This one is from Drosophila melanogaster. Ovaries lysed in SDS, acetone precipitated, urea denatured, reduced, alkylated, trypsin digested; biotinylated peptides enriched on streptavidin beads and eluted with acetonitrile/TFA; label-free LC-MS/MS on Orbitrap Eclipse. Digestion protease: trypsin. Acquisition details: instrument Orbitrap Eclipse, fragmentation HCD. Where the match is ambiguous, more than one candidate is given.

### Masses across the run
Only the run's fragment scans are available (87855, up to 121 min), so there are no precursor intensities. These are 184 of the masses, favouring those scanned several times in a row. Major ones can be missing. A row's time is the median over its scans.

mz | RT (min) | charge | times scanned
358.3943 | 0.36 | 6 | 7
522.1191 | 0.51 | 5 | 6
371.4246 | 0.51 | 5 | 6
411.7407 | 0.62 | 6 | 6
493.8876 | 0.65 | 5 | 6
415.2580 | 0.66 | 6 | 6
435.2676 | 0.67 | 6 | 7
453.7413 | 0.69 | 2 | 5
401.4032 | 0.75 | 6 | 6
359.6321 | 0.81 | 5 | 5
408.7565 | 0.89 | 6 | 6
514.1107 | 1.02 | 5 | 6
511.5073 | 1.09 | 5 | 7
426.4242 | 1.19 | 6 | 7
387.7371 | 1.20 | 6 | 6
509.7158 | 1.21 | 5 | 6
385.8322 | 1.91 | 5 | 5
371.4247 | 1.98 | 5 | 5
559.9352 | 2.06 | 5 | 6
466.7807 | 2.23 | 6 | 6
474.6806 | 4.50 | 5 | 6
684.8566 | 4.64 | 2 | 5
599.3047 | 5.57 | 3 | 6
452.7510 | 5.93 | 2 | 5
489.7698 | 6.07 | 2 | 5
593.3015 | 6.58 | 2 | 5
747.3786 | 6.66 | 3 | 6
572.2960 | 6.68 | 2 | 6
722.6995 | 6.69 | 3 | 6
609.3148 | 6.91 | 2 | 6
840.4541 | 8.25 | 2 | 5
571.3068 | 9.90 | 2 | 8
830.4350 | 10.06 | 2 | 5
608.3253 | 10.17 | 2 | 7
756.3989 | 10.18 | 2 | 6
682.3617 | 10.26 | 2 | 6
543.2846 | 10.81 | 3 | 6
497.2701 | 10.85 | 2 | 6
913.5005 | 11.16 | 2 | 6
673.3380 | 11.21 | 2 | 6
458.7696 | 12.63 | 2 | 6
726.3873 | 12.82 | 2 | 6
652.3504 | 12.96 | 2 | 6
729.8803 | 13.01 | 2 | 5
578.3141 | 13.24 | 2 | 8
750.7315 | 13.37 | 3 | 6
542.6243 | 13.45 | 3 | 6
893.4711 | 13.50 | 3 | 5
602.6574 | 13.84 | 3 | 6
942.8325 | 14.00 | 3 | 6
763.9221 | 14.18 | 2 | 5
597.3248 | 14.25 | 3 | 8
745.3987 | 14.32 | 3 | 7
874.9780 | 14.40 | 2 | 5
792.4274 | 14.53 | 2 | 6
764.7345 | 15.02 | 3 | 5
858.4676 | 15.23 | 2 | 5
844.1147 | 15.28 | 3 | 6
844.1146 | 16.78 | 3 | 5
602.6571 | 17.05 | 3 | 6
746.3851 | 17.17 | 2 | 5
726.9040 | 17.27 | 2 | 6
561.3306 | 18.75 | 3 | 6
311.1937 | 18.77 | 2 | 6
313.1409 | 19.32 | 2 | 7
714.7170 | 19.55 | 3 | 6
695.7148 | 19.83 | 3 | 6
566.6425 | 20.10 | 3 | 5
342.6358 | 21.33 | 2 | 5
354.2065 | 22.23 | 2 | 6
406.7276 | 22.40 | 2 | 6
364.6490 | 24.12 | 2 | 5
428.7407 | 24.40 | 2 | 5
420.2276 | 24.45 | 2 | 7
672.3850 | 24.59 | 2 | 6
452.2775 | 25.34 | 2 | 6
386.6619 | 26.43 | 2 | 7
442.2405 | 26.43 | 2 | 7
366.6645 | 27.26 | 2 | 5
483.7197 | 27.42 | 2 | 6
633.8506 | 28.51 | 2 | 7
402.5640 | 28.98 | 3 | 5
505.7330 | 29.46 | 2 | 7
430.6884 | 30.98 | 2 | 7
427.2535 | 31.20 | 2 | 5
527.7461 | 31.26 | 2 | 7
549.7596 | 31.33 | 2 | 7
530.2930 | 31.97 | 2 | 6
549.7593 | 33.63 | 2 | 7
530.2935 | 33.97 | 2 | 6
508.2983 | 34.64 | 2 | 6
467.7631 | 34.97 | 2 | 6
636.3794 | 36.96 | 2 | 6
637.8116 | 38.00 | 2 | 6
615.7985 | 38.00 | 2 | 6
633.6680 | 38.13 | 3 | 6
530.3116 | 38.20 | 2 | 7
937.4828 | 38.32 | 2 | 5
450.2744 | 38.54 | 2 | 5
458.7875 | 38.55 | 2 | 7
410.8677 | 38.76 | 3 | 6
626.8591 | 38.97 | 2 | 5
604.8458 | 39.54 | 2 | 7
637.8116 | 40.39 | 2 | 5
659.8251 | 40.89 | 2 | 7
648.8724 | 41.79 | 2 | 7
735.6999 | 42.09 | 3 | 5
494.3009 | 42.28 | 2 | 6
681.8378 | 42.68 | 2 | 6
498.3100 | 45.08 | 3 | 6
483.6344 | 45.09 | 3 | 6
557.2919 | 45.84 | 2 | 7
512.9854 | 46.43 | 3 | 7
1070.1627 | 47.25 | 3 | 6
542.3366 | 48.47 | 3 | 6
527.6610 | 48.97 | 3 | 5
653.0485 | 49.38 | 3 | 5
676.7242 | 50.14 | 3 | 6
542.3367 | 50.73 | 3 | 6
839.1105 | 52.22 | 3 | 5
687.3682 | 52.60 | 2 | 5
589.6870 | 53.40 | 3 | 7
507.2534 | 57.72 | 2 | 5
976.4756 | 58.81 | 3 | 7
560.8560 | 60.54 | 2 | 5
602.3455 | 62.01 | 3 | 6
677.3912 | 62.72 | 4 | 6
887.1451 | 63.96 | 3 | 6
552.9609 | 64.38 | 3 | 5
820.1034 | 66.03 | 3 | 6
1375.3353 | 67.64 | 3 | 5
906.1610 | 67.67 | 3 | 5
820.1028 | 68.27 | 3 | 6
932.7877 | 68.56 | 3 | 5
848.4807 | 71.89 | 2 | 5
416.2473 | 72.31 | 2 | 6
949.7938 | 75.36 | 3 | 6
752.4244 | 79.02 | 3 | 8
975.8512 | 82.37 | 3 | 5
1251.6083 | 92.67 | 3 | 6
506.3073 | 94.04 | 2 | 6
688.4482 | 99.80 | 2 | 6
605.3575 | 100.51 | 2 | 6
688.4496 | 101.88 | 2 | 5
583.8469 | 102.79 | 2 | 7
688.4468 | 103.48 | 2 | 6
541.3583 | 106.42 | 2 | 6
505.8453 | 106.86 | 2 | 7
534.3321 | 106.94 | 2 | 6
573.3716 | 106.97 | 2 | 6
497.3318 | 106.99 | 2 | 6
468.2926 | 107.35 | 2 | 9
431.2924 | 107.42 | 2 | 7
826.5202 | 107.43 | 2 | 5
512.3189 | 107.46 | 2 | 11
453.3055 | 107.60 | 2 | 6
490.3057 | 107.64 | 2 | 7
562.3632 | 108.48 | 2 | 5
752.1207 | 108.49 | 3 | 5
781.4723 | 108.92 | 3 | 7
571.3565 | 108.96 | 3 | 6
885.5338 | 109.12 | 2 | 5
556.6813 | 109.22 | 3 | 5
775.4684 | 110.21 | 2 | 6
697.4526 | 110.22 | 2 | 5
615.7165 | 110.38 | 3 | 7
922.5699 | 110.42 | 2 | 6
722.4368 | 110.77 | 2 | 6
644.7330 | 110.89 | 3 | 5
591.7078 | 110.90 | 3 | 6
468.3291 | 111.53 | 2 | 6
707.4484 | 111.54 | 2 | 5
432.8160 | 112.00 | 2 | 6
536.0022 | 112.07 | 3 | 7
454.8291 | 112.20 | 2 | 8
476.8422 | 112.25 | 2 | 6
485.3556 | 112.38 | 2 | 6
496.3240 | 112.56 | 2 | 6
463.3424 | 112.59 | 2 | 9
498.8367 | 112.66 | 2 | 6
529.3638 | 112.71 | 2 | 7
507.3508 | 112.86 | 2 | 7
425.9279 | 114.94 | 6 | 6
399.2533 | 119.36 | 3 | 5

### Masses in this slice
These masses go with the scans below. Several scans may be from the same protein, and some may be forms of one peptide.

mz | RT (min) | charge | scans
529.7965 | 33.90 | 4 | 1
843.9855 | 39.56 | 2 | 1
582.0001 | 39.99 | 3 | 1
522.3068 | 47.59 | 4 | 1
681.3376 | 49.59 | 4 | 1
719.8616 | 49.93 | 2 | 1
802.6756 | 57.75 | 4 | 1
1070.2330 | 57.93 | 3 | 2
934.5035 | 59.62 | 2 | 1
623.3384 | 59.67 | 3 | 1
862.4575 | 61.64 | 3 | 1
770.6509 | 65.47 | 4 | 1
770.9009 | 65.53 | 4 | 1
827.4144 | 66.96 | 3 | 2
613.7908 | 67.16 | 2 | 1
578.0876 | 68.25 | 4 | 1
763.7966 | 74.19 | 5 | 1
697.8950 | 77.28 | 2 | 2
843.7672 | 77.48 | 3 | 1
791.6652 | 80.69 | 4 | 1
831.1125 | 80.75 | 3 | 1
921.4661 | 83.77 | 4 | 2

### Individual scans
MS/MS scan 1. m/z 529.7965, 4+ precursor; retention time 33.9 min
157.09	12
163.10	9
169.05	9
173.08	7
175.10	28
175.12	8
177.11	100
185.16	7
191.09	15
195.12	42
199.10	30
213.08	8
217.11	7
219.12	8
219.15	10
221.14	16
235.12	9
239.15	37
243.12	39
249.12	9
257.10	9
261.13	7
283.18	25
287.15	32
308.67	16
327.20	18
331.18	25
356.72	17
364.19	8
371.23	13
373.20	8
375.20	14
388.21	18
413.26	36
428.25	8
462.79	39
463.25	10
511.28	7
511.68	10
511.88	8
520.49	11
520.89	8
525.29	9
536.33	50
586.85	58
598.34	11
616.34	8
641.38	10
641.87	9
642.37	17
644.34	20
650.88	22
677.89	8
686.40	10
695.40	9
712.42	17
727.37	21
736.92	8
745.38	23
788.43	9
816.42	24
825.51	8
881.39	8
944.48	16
Proposed sequence: SGERTITAQTFVIAVGGRPR (99%)
From: Thioredoxin reductase 1, mitochondrial (Trxr1, P91938)
Interpreted peaks: 175.12 -> y1, 641.38 -> y6, 712.42 -> y7, 356.72 -> y7++, 825.51 -> y8, 413.26 -> y8++, 462.79 -> y9++, 536.33 -> y10++, 586.85 -> y11++, 650.88 -> y12++, 686.40 -> y13++, 736.92 -> y14++, 644.34 -> b6, 745.38 -> b7, 373.20 -> b7++, 816.42 -> b8, 944.48 -> b9, 695.40 -> y7-NH3, 641.87 -> y12-H2O++, 642.37 -> y12-NH3++, 677.89 -> y13-NH3++, 727.37 -> b7-H2O, 364.19 -> b7-H2O++, 616.34 -> a6, 788.43 -> a8, 525.29 -> p-H2O++++, 249.12 -> internal TF

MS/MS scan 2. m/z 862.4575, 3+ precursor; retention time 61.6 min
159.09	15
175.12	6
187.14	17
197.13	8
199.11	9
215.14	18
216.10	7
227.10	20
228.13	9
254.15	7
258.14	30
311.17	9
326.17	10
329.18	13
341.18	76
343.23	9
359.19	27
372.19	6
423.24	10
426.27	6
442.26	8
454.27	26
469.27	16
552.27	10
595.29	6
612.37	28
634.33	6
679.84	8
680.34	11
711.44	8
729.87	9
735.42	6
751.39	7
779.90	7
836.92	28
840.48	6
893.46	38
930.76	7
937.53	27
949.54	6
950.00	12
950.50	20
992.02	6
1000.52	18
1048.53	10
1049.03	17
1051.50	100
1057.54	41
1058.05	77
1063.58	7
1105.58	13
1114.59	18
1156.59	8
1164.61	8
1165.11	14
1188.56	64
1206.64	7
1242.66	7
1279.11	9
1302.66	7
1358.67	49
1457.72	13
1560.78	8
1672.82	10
Proposed sequence: SGLTINTLINTVGIHPTTAEEFTR (99%)
From: Thioredoxin reductase 1, mitochondrial (Trxr1, P91938)
Interpreted peaks: 175.12 -> y1, 423.24 -> y3, 552.27 -> y4, 1051.50 -> y9, 1188.56 -> y10, 1358.67 -> y12, 679.84 -> y12++, 1457.72 -> y13, 779.90 -> y14++, 1672.82 -> y15, 836.92 -> y15++, 893.46 -> y16++, 950.00 -> y17++, 1000.52 -> y18++, 1057.54 -> y19++, 1164.61 -> y21++, 258.14 -> b3, 359.19 -> b4, 992.02 -> y18-NH3++, 1048.53 -> y19-H2O++, 1049.03 -> y19-NH3++, 1105.58 -> y20-NH3++, 341.18 -> b4-H2O, 454.27 -> b5-H2O, 187.14 -> internal LT-CO, 197.13 -> internal LT-H2O, 199.11 -> internal PT, 215.14 -> internal LT, 216.10 -> internal NT, 228.13 -> internal IN, 311.17 -> internal TIN-H2O, 329.18 -> internal TIN, 372.19 -> internal NTVG, 442.26 -> internal LTIN, 680.34 -> y12++ M+1, 950.50 -> y17++ M+1, 1058.05 -> y19++ M+1, 1165.11 -> y21++ M+1
Probably mixed in: DDQWNLQIKDGAVVLLLGSKESVPEVPATPVK, charge 4, m/z 862.22; its peaks: 343.23 -> y3, 612.37 -> y6, 711.44 -> y7, 840.48 -> y8, 937.53 -> y9

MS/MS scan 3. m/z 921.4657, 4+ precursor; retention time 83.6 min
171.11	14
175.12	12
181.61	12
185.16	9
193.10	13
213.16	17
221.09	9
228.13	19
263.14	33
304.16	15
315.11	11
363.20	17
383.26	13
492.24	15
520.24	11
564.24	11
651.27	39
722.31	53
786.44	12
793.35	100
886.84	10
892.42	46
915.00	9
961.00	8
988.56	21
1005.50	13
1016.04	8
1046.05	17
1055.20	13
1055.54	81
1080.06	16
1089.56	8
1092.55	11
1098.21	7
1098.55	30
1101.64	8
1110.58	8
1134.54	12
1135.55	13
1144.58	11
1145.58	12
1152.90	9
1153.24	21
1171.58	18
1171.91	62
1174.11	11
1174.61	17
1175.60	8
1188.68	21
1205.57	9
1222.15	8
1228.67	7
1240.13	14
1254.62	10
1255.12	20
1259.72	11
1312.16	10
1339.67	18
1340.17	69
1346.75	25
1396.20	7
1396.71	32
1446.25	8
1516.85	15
Proposed sequence: GLGYEPTVMVRSIVLRGFDQQMAELVAASMEER (99%)
From: Thioredoxin reductase 1, mitochondrial (Trxr1, P91938)
Interpreted peaks: 175.12 -> y1, 304.16 -> y2, 564.24 -> y4, 651.27 -> y5, 722.31 -> y6, 793.35 -> y7, 892.42 -> y8, 1005.50 -> y9, 1134.54 -> y10, 1055.20 -> y28+++, 1098.21 -> y29+++, 1171.58 -> y31+++, 171.11 -> b2, 228.13 -> b3, 520.24 -> b5, 915.00 -> b17++, 1046.05 -> b19++, 1174.11 -> b21++, 1339.67 -> b24++, 1396.20 -> b25++, 492.24 -> a5, 1135.55 -> y10 M+1, 1171.91 -> y31+++ M+1, 1174.61 -> b21++ M+1
Probably mixed in: VLLGLSASIGQLTESLIK, charge 2, m/z 921.55; its peaks: 213.16 -> b2, 383.26 -> b4, 988.56 -> y9, 1101.64 -> y10, 1188.68 -> y11, 1259.72 -> y12, 1346.75 -> y13, 1516.85 -> y15

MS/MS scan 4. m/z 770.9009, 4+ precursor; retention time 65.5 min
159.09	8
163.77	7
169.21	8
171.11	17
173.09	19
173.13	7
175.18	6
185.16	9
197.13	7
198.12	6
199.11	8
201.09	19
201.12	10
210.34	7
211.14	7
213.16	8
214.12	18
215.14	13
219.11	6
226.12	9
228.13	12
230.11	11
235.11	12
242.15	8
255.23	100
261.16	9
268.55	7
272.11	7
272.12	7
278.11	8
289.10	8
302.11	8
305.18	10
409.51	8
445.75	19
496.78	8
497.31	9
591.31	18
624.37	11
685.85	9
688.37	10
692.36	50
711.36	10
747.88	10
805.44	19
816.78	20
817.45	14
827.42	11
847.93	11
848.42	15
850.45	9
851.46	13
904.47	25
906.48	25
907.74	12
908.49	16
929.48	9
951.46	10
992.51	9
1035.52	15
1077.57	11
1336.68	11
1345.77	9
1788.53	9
Proposed sequence: VNYETTLFIVASKTFTTQETITNATSAK selected as M+1 (90%)
From: Glucose-6-phosphate isomerase (Pgi, P52029)
Interpreted peaks: 305.18 -> y3, 591.31 -> y6, 692.36 -> y7, 805.44 -> y8, 906.48 -> y9, 1035.52 -> y10, 214.12 -> b2, 908.49 -> b16++, 201.12 -> y2-NH3, 747.88 -> y14-H2O++

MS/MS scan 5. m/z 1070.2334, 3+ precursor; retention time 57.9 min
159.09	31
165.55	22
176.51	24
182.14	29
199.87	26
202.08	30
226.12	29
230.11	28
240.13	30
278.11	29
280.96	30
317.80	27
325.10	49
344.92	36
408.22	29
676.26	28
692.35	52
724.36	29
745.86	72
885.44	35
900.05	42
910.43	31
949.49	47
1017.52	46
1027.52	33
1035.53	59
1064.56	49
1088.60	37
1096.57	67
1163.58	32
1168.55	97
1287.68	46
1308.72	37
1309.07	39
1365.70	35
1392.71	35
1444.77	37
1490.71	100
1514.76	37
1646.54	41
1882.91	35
Proposed sequence: KVNYETTLFIVASKTFTTQETITNATSAK selected as M+1 (90%)
From: Glucose-6-phosphate isomerase (Pgi, P52029)
Interpreted peaks: 692.35 -> y7, 1035.53 -> y10, 1163.58 -> y11, 1365.70 -> y13, 1287.68 -> y24++, 949.49 -> b8, 1096.57 -> b9, 1308.72 -> b11, 1017.52 -> y10-H2O, 1882.91 -> y18-NH3, 1392.71 -> b25-H2O++

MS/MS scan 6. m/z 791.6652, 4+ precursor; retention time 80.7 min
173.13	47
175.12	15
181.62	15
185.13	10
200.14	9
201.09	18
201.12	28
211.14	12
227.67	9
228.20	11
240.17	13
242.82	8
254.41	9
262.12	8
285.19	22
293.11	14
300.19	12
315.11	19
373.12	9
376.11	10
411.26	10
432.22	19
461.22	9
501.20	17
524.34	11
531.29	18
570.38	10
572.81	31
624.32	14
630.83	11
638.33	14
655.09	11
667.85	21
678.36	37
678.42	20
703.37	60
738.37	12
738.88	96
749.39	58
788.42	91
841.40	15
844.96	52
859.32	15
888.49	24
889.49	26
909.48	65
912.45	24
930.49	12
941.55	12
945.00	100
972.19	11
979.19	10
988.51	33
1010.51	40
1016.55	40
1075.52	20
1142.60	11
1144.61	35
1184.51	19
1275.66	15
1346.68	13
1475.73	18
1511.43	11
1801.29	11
Proposed sequence: SIVLRGFDQQMAELVAASMEERGIPFLR (99%)
From: Thioredoxin reductase 1, mitochondrial (Trxr1, P91938)
Interpreted peaks: 175.12 -> y1, 624.32 -> y10++, 667.85 -> y11++, 703.37 -> y12++, 738.88 -> y13++, 788.42 -> y14++, 844.96 -> y15++, 909.48 -> y16++, 945.00 -> y17++, 1010.51 -> y18++, 988.51 -> y26+++, 201.12 -> b2, 300.19 -> b3, 285.19 -> b5++, 888.49 -> b8, 1016.55 -> b9, 1144.61 -> b10, 572.81 -> b10++, 1275.66 -> b11, 638.33 -> b11++, 1346.68 -> b12, 1475.73 -> b13, 738.37 -> b13++, 173.13 -> a2, 201.09 -> internal AE, 211.14 -> internal IP, 889.49 -> b8 M+1

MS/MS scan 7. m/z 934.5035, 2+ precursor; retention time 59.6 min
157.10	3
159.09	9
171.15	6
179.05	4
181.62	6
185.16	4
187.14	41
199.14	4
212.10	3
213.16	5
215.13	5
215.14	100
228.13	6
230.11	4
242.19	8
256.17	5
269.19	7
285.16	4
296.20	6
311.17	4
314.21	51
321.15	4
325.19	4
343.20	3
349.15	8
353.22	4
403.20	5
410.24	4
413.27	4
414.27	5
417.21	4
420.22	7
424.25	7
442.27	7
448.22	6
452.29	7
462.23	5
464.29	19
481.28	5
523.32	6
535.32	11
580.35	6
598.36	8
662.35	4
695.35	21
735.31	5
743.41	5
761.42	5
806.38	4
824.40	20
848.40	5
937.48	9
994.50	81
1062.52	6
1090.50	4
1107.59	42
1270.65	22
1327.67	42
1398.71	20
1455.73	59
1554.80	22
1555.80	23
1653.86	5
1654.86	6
Proposed sequence: TLVVGAGYIGLEC[Carbamidomethyl]AGFLK (99%)
From: Thioredoxin reductase 1, mitochondrial (Trxr1, P91938)
Interpreted peaks: 464.29 -> y4, 535.32 -> y5, 695.35 -> y6, 824.40 -> y7, 937.48 -> y8, 994.50 -> y9, 1107.59 -> y10, 1270.65 -> y11, 1327.67 -> y12, 1398.71 -> y13, 1455.73 -> y14, 1554.80 -> y15, 1653.86 -> y16, 215.14 -> b2, 314.21 -> b3, 413.27 -> b4, 598.36 -> b7, 761.42 -> b8, 242.19 -> y2-H2O, 806.38 -> y7-H2O, 296.20 -> b3-H2O, 452.29 -> b5-H2O, 523.32 -> b6-H2O, 580.35 -> b7-H2O, 743.41 -> b8-H2O, 187.14 -> a2, 157.10 -> internal VG, 171.15 -> internal VV-CO, 185.16 -> internal LV-CO, 199.14 -> internal VV, 213.16 -> internal LV, 228.13 -> internal VGA, 256.17 -> internal VVG, 285.16 -> internal VGAG, 349.15 -> internal GAGY, 1555.80 -> y15 M+1, 1654.86 -> y16 M+1

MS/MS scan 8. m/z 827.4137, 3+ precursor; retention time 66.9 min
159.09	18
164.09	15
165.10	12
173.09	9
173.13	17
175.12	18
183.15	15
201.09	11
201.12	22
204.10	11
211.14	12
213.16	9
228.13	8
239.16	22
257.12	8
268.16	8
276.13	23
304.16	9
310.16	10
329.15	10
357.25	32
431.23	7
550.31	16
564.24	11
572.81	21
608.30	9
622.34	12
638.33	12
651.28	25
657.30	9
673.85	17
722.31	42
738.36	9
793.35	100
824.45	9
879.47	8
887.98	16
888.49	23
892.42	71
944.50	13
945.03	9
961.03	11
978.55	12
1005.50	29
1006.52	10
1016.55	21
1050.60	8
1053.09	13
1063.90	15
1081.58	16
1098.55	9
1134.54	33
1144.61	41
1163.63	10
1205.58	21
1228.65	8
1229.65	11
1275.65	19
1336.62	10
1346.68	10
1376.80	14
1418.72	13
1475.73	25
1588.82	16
Against scan 6, this peptide measures about 683.41 Da lighter. Shared peaks include that scan's b10, b10++, b11, b11++, b12, b13, b13++ and y1.
Proposed sequence: SIVLRGFDQQMAELVAASMEER (99%)
From: Thioredoxin reductase 1, mitochondrial (Trxr1, P91938)
Interpreted peaks: 175.12 -> y1, 304.16 -> y2, 564.24 -> y4, 651.28 -> y5, 722.31 -> y6, 793.35 -> y7, 892.42 -> y8, 1005.50 -> y9, 1134.54 -> y10, 1205.58 -> y11, 1336.62 -> y12, 201.12 -> b2, 888.49 -> b8, 1016.55 -> b9, 1144.61 -> b10, 572.81 -> b10++, 1275.65 -> b11, 638.33 -> b11++, 1346.68 -> b12, 673.85 -> b12++, 1475.73 -> b13, 738.36 -> b13++, 1588.82 -> b14, 173.13 -> a2, 173.09 -> internal AE-CO, 201.09 -> internal AE, 213.16 -> internal IV, 257.12 -> internal QQ

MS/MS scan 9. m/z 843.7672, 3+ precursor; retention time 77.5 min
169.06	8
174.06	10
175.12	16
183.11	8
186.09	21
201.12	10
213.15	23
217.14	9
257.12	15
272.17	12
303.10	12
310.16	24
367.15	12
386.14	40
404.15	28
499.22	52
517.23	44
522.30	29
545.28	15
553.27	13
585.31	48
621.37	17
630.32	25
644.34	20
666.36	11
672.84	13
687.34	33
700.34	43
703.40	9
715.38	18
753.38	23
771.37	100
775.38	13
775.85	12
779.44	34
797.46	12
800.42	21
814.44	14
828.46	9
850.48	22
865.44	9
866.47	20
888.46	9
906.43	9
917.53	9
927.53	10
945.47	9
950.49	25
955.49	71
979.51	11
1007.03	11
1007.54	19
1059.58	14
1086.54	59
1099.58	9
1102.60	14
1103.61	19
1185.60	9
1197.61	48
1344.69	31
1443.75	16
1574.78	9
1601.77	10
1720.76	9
Proposed sequence: [Acetyl]-METLLGIKGPDFVMLAADTTHAR (99%)
From: Proteasome subunit beta (Prosbeta4, Q9VJJ0)
Interpreted peaks: 175.12 -> y1, 585.31 -> y5, 700.34 -> y6, 771.37 -> y7, 955.49 -> y9, 1086.54 -> y10, 1185.60 -> y11, 1601.77 -> y15, 865.44 -> y16++, 950.49 -> y18++, 1007.03 -> y19++, 174.06 -> b1, 303.10 -> b2, 404.15 -> b3, 517.23 -> b4, 630.32 -> b5, 687.34 -> b6, 800.42 -> b7, 1197.61 -> b11, 1344.69 -> b12, 672.84 -> b12++, 1443.75 -> b13, 1574.78 -> b14, 386.14 -> b3-H2O, 499.22 -> b4-H2O, 1007.54 -> y19++ M+1

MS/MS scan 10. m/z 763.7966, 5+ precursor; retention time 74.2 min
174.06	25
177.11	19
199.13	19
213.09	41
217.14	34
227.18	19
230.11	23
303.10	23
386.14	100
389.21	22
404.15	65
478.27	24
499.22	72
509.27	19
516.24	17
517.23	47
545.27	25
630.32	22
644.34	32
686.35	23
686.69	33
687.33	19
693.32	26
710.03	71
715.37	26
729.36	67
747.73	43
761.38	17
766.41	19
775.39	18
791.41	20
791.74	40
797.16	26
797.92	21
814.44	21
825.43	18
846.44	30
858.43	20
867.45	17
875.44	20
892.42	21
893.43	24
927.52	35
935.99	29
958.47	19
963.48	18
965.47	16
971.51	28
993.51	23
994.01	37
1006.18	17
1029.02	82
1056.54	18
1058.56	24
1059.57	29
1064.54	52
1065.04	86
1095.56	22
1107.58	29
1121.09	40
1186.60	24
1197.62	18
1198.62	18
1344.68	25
Relative to scan 9, this peptide measures about 1285.67 Da heavier. The peaks in common include scan 9's b1, b2, b3, b4, b5, b6, b11 and b12.
Proposed sequence: [Acetyl]-METLLGIKGPDFVMLAADTTHARSIIVMKEDQNK (99%)
From: Proteasome subunit beta (Prosbeta4, Q9VJJ0)
Interpreted peaks: 389.21 -> y3, 761.38 -> y6, 892.42 -> y7, 766.41 -> y13++, 935.99 -> y16++, 993.51 -> y17++, 1029.02 -> y18++, 686.35 -> y18+++, 1064.54 -> y19++, 710.03 -> y19+++, 1121.09 -> y20++, 747.73 -> y20+++, 1186.60 -> y21++, 791.41 -> y21+++, 174.06 -> b1, 303.10 -> b2, 404.15 -> b3, 517.23 -> b4, 630.32 -> b5, 687.33 -> b6, 1197.62 -> b11, 1344.68 -> b12, 386.14 -> b3-H2O, 499.22 -> b4-H2O, 1065.04 -> b20-H2O++, 213.09 -> internal PD, 227.18 -> internal LL, 686.69 -> y18+++ M+1, 791.74 -> y21+++ M+1, 994.01 -> y17++ M+1, 1198.62 -> b11 M+1

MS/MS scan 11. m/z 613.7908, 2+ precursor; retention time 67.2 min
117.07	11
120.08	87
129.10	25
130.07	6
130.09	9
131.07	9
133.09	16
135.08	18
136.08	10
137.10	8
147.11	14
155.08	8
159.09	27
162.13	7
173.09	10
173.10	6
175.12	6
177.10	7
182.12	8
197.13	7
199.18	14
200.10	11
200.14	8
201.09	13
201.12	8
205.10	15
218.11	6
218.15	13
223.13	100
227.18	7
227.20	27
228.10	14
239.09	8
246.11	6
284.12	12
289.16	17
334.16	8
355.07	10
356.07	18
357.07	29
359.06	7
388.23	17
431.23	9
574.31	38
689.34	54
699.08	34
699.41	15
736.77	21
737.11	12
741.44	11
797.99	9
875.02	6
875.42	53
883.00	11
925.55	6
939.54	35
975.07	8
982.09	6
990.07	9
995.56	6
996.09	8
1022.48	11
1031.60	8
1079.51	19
Proposed sequence: FGFWDWVGGR (99%)
From: Glucose-6-phosphate isomerase (Pgi, P52029)
Interpreted peaks: 175.12 -> y1, 289.16 -> y3, 388.23 -> y4, 574.31 -> y5, 689.34 -> y6, 875.42 -> y7, 1022.48 -> y8, 1079.51 -> y9, 205.10 -> b2, 334.16 -> b3-H2O, 177.10 -> a2, 120.08 -> imm. F, 159.09 -> imm. W

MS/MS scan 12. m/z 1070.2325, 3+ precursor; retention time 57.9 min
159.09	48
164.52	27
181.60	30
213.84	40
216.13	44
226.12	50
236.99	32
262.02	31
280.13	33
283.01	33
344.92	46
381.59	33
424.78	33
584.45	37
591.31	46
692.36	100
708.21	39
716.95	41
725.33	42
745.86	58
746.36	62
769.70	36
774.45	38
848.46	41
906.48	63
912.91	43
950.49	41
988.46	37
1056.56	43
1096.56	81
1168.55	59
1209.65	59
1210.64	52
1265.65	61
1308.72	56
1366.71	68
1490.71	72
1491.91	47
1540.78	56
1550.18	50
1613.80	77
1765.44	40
Proposed sequence: KVNYETTLFIVASKTFTTQETITNATSAK selected as M+1 (90%)
From: Glucose-6-phosphate isomerase (Pgi, P52029)
Interpreted peaks: 591.31 -> y6, 692.36 -> y7, 906.48 -> y9, 1613.80 -> y15, 950.49 -> y18++, 1056.56 -> y20++, 1096.56 -> b9, 1209.65 -> b10, 1308.72 -> b11, 848.46 -> b15++

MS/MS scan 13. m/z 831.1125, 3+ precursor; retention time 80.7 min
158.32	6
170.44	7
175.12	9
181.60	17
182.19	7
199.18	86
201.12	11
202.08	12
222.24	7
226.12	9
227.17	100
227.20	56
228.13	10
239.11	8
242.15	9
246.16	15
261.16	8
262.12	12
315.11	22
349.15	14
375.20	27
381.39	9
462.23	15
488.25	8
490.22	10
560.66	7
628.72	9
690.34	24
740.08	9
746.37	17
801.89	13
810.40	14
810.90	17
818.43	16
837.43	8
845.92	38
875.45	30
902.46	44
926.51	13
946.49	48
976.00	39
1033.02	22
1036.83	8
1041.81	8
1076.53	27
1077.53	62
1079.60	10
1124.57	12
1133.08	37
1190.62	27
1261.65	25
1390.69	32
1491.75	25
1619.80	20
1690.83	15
Proposed sequence: ILLSNFLAQTEALMAGKTVDEAR (99%)
From: Glucose-6-phosphate isomerase (Pgi, P52029)
Interpreted peaks: 175.12 -> y1, 246.16 -> y2, 375.20 -> y3, 490.22 -> y4, 690.34 -> y6, 818.43 -> y7, 875.45 -> y8, 946.49 -> y9, 1077.53 -> y10, 1190.62 -> y11, 1261.65 -> y12, 1390.69 -> y13, 1491.75 -> y14, 746.37 -> y14++, 1619.80 -> y15, 810.40 -> y15++, 1690.83 -> y16, 845.92 -> y16++, 902.46 -> y17++, 976.00 -> y18++, 1033.02 -> y19++, 1076.53 -> y20++, 1133.08 -> y21++, 227.17 -> b2, 801.89 -> y15-NH3++, 1124.57 -> y21-NH3++, 199.18 -> a2, 201.12 -> internal LS, 202.08 -> internal SN, 261.16 -> internal FL, 262.12 -> internal NF, 349.15 -> internal SNF, 462.23 -> internal LSNF, 810.90 -> y15++ M+1

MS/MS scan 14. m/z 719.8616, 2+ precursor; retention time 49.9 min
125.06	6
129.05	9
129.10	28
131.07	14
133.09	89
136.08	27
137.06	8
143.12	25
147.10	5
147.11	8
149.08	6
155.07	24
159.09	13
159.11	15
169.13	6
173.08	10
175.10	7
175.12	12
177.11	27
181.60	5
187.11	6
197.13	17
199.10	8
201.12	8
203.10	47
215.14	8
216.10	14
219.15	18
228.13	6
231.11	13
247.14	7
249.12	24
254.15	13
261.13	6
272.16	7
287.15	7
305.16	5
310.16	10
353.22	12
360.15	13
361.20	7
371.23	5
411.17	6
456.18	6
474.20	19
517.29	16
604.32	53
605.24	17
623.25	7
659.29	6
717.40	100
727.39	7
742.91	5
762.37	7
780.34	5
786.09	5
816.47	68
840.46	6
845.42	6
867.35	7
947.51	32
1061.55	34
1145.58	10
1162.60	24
Proposed sequence: EFTNMVISGVWR (99%)
From: Glucose-6-phosphate isomerase (Pgi, P52029)
Interpreted peaks: 175.12 -> y1, 361.20 -> y2, 517.29 -> y4, 604.32 -> y5, 717.40 -> y6, 816.47 -> y7, 947.51 -> y8, 1061.55 -> y9, 1162.60 -> y10, 623.25 -> b5, 1145.58 -> y10-NH3, 360.15 -> b3-H2O, 474.20 -> b4-H2O, 605.24 -> b5-H2O, 249.12 -> a2, 201.12 -> internal IS, 216.10 -> internal TN, 159.09 -> imm. W

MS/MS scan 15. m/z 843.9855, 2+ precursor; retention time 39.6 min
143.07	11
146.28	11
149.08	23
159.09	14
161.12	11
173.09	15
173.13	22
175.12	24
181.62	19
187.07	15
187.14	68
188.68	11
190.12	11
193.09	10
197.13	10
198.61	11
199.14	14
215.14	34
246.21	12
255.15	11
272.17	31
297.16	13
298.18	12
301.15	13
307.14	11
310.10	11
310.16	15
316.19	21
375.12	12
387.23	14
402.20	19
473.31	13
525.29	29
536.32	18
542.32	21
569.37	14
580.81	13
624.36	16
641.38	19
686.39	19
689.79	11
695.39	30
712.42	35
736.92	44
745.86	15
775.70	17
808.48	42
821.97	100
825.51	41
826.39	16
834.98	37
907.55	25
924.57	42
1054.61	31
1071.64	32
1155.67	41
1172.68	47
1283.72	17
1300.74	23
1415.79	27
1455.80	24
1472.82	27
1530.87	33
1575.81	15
Against scan 1, this peptide measures about 429.20 Da lighter. Shared peaks include that scan's y1, y6, y7, y8, y10++, y13++ and y14++. Moved by the same mass: scan 1's b6 to 215.14 (b2 here), b7 to 316.19 (b3 here), b8 to 387.23 (b4 here).
Proposed sequence: TITAQTFVIAVGGRPR (99%)
From: Thioredoxin reductase 1, mitochondrial (Trxr1, P91938)
Interpreted peaks: 175.12 -> y1, 272.17 -> y2, 542.32 -> y5, 641.38 -> y6, 712.42 -> y7, 825.51 -> y8, 924.57 -> y9, 1071.64 -> y10, 536.32 -> y10++, 1172.68 -> y11, 1300.74 -> y12, 686.39 -> y13++, 1472.82 -> y14, 736.92 -> y14++, 215.14 -> b2, 316.19 -> b3, 387.23 -> b4, 1415.79 -> b14, 255.15 -> y2-NH3, 525.29 -> y5-NH3, 624.36 -> y6-NH3, 695.39 -> y7-NH3, 808.48 -> y8-NH3, 907.55 -> y9-NH3, 1054.61 -> y10-NH3, 1155.67 -> y11-NH3, 1283.72 -> y12-NH3, 1455.80 -> y14-NH3, 197.13 -> b2-H2O, 298.18 -> b3-H2O, 187.14 -> a2, 834.98 -> p-H2O++, 173.09 -> internal TA, 301.15 -> internal TAQ, 402.20 -> internal TAQT

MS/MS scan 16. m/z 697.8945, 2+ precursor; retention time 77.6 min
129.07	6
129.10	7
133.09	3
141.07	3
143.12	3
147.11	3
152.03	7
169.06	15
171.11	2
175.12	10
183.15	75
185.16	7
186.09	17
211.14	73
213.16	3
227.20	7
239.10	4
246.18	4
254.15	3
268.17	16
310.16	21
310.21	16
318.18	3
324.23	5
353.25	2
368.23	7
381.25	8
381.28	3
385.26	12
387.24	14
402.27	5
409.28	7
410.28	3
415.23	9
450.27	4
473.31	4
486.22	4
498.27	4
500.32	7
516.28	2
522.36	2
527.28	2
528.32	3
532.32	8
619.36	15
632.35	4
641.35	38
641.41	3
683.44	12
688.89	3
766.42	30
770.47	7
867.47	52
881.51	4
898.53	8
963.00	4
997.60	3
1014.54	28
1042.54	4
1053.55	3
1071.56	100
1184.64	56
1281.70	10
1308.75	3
Proposed sequence: LPLGFTFSFPLR (99%)
From: Phosphotransferase (Hex-A, Q9W330)
Interpreted peaks: 175.12 -> y1, 385.26 -> y3, 532.32 -> y4, 619.36 -> y5, 766.42 -> y6, 867.47 -> y7, 1014.54 -> y8, 1071.56 -> y9, 1184.64 -> y10, 1281.70 -> y11, 641.35 -> y11++, 211.14 -> b2, 324.23 -> b3, 381.25 -> b4, 528.32 -> b5, 368.23 -> y3-NH3, 1053.55 -> y9-H2O, 527.28 -> y9-H2O++, 632.35 -> y11-H2O++, 183.15 -> a2, 353.25 -> a4, 500.32 -> a5, 688.89 -> p-H2O++, 143.12 -> internal LG-CO, 171.11 -> internal LG, 268.17 -> internal PLG, 318.18 -> internal LGF, 415.23 -> internal PLGF, 516.28 -> internal PLGFT

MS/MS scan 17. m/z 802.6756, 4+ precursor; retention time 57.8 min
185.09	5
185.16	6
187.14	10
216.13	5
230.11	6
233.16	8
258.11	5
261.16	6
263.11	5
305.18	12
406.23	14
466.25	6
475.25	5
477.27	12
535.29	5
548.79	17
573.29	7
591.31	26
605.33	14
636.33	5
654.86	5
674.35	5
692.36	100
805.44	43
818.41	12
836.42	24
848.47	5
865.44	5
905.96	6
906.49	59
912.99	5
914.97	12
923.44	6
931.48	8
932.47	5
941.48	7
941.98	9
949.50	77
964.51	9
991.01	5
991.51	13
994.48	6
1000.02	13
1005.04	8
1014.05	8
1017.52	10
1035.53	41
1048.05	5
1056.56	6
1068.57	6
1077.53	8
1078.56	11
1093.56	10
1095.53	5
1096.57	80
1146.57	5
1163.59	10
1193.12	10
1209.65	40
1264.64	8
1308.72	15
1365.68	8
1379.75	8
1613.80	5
Proposed sequence: KVNYETTLFIVASKTFTTQETITNATSAK (99%)
From: Glucose-6-phosphate isomerase (Pgi, P52029)
Interpreted peaks: 305.18 -> y3, 406.23 -> y4, 477.27 -> y5, 591.31 -> y6, 692.36 -> y7, 805.44 -> y8, 906.49 -> y9, 1035.53 -> y10, 1163.59 -> y11, 1264.64 -> y12, 1365.68 -> y13, 1613.80 -> y15, 914.97 -> y17++, 1000.02 -> y19++, 1056.56 -> y20++, 836.42 -> b7, 949.50 -> b8, 475.25 -> b8++, 1096.57 -> b9, 548.79 -> b9++, 1209.65 -> b10, 605.33 -> b10++, 1308.72 -> b11, 654.86 -> b11++, 1379.75 -> b12, 848.47 -> b15++, 573.29 -> y6-H2O, 674.35 -> y7-H2O, 1017.52 -> y10-H2O, 1146.57 -> y11-NH3, 905.96 -> y17-H2O++, 941.48 -> y18-H2O++, 941.98 -> y18-NH3++, 991.01 -> y19-H2O++, 991.51 -> y19-NH3++, 1048.05 -> y20-NH3++, 818.41 -> b7-H2O, 931.48 -> b8-H2O, 932.47 -> b8-NH3, 466.25 -> b8-H2O++, 1078.56 -> b9-H2O, 912.99 -> b16-H2O++, 1014.05 -> b18-H2O++, 1193.12 -> b21-H2O++, 1068.57 -> a9, 216.13 -> internal SK, 230.11 -> internal TQ, 233.16 -> internal LF-CO, 258.11 -> internal QE, 261.16 -> internal LF

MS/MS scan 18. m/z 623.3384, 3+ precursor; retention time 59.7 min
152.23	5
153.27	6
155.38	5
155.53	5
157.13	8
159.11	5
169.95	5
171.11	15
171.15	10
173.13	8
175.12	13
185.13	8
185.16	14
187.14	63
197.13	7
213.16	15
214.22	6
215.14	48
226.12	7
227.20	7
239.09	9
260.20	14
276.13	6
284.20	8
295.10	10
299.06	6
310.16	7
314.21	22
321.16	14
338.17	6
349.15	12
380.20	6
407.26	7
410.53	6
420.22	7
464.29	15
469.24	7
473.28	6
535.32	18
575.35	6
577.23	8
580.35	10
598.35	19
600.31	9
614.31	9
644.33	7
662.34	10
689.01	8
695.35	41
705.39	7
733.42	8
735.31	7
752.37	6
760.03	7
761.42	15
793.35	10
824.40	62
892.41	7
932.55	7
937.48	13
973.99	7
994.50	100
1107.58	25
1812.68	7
Same neutral mass as scan 7, in a different charge state and at about the same time. Shared peaks include that scan's b8, y4, y5, y6, y7, y8, y9 and y10.
Proposed sequence: TLVVGAGYIGLEC[Carbamidomethyl]AGFLK (99%)
From: Thioredoxin reductase 1, mitochondrial (Trxr1, P91938)
Interpreted peaks: 260.20 -> y2, 407.26 -> y3, 464.29 -> y4, 535.32 -> y5, 695.35 -> y6, 824.40 -> y7, 937.48 -> y8, 469.24 -> y8++, 994.50 -> y9, 1107.58 -> y10, 215.14 -> b2, 314.21 -> b3, 598.35 -> b7, 761.42 -> b8, 197.13 -> b2-H2O, 580.35 -> b7-H2O, 187.14 -> a2, 733.42 -> a8, 171.11 -> internal IG, 185.16 -> internal LV-CO, 213.16 -> internal LV, 276.13 -> internal AGF, 284.20 -> internal IGL, 349.15 -> internal GAGY

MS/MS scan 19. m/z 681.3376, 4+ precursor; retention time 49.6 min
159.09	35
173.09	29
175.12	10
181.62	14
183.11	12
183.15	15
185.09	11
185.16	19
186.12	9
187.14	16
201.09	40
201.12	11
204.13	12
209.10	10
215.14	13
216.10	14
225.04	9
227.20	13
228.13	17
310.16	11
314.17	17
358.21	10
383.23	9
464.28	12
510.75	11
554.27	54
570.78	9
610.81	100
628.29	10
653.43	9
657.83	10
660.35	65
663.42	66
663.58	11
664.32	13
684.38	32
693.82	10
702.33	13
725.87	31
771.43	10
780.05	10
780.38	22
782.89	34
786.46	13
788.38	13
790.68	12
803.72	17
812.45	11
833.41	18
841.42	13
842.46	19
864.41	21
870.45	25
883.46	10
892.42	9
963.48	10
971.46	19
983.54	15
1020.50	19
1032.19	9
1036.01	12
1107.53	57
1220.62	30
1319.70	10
Proposed sequence: AELAHMKEFTNMVISGVWRGC[Carbamidomethyl]TGK (99%)
From: Glucose-6-phosphate isomerase (Pgi, P52029)
Interpreted peaks: 204.13 -> y2, 864.41 -> y7, 963.48 -> y8, 1020.50 -> y9, 510.75 -> y9++, 1107.53 -> y10, 554.27 -> y10++, 1220.62 -> y11, 610.81 -> y11++, 1319.70 -> y12, 660.35 -> y12++, 725.87 -> y13++, 782.89 -> y14++, 833.41 -> y15++, 971.46 -> y17++, 780.05 -> y20+++, 803.72 -> y21+++, 841.42 -> y22+++, 663.58 -> y23++++, 201.09 -> b2, 314.17 -> b3, 702.33 -> b12++, 186.12 -> y2-H2O, 892.42 -> b8-H2O, 570.78 -> b10-H2O++, 628.29 -> b11-NH3++, 693.82 -> b12-NH3++, 173.09 -> a2, 183.11 -> internal IS-H2O, 201.12 -> internal IS, 209.10 -> internal AH, 216.10 -> internal TN, 159.09 -> imm. W, 780.38 -> y20+++ M+1

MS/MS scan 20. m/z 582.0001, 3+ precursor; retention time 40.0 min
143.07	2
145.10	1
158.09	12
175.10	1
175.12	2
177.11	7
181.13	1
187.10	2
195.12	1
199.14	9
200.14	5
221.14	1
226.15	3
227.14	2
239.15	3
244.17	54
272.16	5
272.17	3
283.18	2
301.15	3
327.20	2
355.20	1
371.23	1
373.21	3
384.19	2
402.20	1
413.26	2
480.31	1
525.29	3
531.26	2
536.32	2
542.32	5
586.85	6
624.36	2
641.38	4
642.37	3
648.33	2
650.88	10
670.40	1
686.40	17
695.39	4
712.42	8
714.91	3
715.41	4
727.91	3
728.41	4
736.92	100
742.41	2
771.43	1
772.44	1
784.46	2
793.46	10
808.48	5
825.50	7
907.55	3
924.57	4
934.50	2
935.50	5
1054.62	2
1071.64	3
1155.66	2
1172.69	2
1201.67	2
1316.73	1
Against scan 15, the neutral mass is about 57.02 Da heavier. Recurring here: scan 15's y6, y7, y8, y9, y10, y10++, y11 and y13++. Moved by the same mass: scan 15's b2 to 272.16, b3 to 373.21.
Proposed sequence: [Carbamidomethyl]-TITAQTFVIAVGGRPR (85%)
From: Thioredoxin reductase 1, mitochondrial (Trxr1, P91938)
Interpreted peaks: 175.12 -> y1, 272.17 -> y2, 542.32 -> y5, 641.38 -> y6, 712.42 -> y7, 825.50 -> y8, 413.26 -> y8++, 924.57 -> y9, 1071.64 -> y10, 536.32 -> y10++, 1172.69 -> y11, 586.85 -> y11++, 650.88 -> y12++, 686.40 -> y13++, 793.46 -> y15++, 272.16 -> b2, 373.21 -> b3, 1316.73 -> b13, 736.92 -> b14++, 158.09 -> y1-NH3, 525.29 -> y5-NH3, 624.36 -> y6-NH3, 695.39 -> y7-NH3, 808.48 -> y8-NH3, 907.55 -> y9-NH3, 1054.62 -> y10-NH3, 1155.66 -> y11-NH3, 642.37 -> y12-NH3++, 784.46 -> y15-H2O++, 355.20 -> b3-H2O, 727.91 -> b14-H2O++, 244.17 -> a2, 301.15 -> internal TAQ, 402.20 -> internal TAQT, 728.41 -> b14-H2O++ M+1

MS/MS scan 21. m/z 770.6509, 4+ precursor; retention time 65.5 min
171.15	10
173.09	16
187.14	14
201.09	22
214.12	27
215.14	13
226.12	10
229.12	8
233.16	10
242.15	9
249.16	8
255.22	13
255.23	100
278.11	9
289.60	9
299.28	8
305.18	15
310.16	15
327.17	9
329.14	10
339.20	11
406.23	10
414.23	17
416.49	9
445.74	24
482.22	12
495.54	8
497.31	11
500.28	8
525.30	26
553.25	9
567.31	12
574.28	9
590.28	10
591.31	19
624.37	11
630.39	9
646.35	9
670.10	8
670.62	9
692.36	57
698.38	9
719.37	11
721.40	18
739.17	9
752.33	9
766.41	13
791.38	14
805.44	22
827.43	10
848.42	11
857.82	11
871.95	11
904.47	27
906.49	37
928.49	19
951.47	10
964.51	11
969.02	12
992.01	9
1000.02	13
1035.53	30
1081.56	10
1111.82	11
Relative to scan 17, this peptide measures about 128.10 Da lighter. The peaks in common include that scan's y3, y4, y6, y7, y8, y9, y10 and y19++. Moved by the same mass: that scan's b10 to 1081.56 (b9 here).
Proposed sequence: VNYETTLFIVASKTFTTQETITNATSAK (90%)
From: Glucose-6-phosphate isomerase (Pgi, P52029)
Interpreted peaks: 305.18 -> y3, 406.23 -> y4, 591.31 -> y6, 692.36 -> y7, 805.44 -> y8, 906.49 -> y9, 1035.53 -> y10, 1000.02 -> y19++, 214.12 -> b2, 1081.56 -> b9, 574.28 -> y6-NH3

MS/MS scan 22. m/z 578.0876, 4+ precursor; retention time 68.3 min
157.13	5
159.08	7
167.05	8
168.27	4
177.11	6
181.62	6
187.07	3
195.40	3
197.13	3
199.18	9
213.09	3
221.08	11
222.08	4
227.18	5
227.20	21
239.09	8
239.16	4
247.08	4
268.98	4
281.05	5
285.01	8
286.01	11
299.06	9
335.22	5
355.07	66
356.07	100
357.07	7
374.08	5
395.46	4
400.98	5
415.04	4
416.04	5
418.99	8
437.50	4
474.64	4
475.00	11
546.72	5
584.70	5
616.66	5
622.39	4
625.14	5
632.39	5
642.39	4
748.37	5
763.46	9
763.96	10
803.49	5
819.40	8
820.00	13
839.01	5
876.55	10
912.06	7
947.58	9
Proposed sequence: ASGEAAAIIAVADARARSLLAIAK (90%)
From: SD03319p (Stoml2, Q8T3K9)
Interpreted peaks: 763.46 -> y15++, 820.00 -> y16++, 876.55 -> y17++, 584.70 -> y17+++, 912.06 -> y18++, 947.58 -> y19++, 159.08 -> b2, 763.96 -> y15++ M+1

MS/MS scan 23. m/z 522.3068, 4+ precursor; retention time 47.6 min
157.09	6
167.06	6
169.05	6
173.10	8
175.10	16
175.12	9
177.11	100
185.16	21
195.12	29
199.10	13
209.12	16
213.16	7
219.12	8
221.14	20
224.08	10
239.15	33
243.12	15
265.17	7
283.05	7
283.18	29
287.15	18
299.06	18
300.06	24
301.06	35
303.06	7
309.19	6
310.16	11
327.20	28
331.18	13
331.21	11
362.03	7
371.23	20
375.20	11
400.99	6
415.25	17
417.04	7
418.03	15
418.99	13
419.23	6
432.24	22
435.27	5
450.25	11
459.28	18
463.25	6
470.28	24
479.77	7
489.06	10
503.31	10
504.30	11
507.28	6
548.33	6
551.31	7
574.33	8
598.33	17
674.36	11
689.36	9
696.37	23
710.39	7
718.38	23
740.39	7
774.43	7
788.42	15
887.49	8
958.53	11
Proposed sequence: LVVNLKNFTVAVVDKDGVR (90%)
From: Proteasome subunit beta (Prosbeta4, Q9VJJ0)
Interpreted peaks: 175.12 -> y1, 331.21 -> y3, 574.33 -> y5, 689.36 -> y6, 788.42 -> y7, 887.49 -> y8, 958.53 -> y9, 479.77 -> y9++, 710.39 -> y13++, 774.43 -> y14++, 213.16 -> b2, 185.16 -> a2

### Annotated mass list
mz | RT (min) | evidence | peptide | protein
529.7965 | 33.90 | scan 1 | SGERTITAQTFVIAVGGRPR | Trxr1
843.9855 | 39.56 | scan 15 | TITAQTFVIAVGGRPR | Trxr1
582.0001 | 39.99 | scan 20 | [Carbamidomethyl]-TITAQTFVIAVGGRPR | Trxr1
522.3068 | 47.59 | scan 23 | LVVNLKNFTVAVVDKDGVR | Prosbeta4
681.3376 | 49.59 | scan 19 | AELAHMKEFTNMVISGVWRGC[Carbamidomethyl]TGK | Pgi
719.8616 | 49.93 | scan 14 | EFTNMVISGVWR | Pgi
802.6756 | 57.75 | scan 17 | KVNYETTLFIVASKTFTTQETITNATSAK | Pgi
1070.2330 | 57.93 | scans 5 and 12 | KVNYETTLFIVASKTFTTQETITNATSAK selected as M+1 | Pgi
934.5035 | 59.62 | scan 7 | TLVVGAGYIGLEC[Carbamidomethyl]AGFLK | Trxr1
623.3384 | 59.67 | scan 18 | TLVVGAGYIGLEC[Carbamidomethyl]AGFLK | Trxr1
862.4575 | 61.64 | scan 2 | SGLTINTLINTVGIHPTTAEEFTR | Trxr1
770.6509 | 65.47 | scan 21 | VNYETTLFIVASKTFTTQETITNATSAK | Pgi
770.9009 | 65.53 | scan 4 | VNYETTLFIVASKTFTTQETITNATSAK selected as M+1 | Pgi
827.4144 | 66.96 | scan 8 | SIVLRGFDQQMAELVAASMEER | Trxr1
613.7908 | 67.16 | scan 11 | FGFWDWVGGR | Pgi
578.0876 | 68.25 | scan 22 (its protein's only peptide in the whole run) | ASGEAAAIIAVADARARSLLAIAK | Stoml2 (rests on one peptide)
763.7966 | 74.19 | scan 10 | [Acetyl]-METLLGIKGPDFVMLAADTTHARSIIVMKEDQNK | Prosbeta4
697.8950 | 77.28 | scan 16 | LPLGFTFSFPLR | Hex-A
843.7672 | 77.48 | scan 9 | [Acetyl]-METLLGIKGPDFVMLAADTTHAR | Prosbeta4
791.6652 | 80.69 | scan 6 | SIVLRGFDQQMAELVAASMEERGIPFLR | Trxr1
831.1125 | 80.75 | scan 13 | ILLSNFLAQTEALMAGKTVDEAR | Pgi
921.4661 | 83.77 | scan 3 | GLGYEPTVMVRSIVLRGFDQQMAELVAASMEER | Trxr1

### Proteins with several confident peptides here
- Scans 1, 2, 3, 6, 7, 8, 15, 18 and 20: 7 peptides of Thioredoxin reductase 1, mitochondrial (Trxr1, P91938). These scans cover residues 249-268, 295-351 and 555-578 of its 596 residues.
- Scans 4, 5, 11, 12, 13, 14, 17, 19 and 21: 6 peptides of Glucose-6-phosphate isomerase (Pgi, P52029). These scans cover residues 129-152, 202-230, 268-277 and 428-450 of its 558 residues.
- Scans 9, 10 and 23: 3 peptides of Proteasome subunit beta (Prosbeta4, Q9VJJ0). These scans cover residues 1-34 and 171-189 of its 201 residues.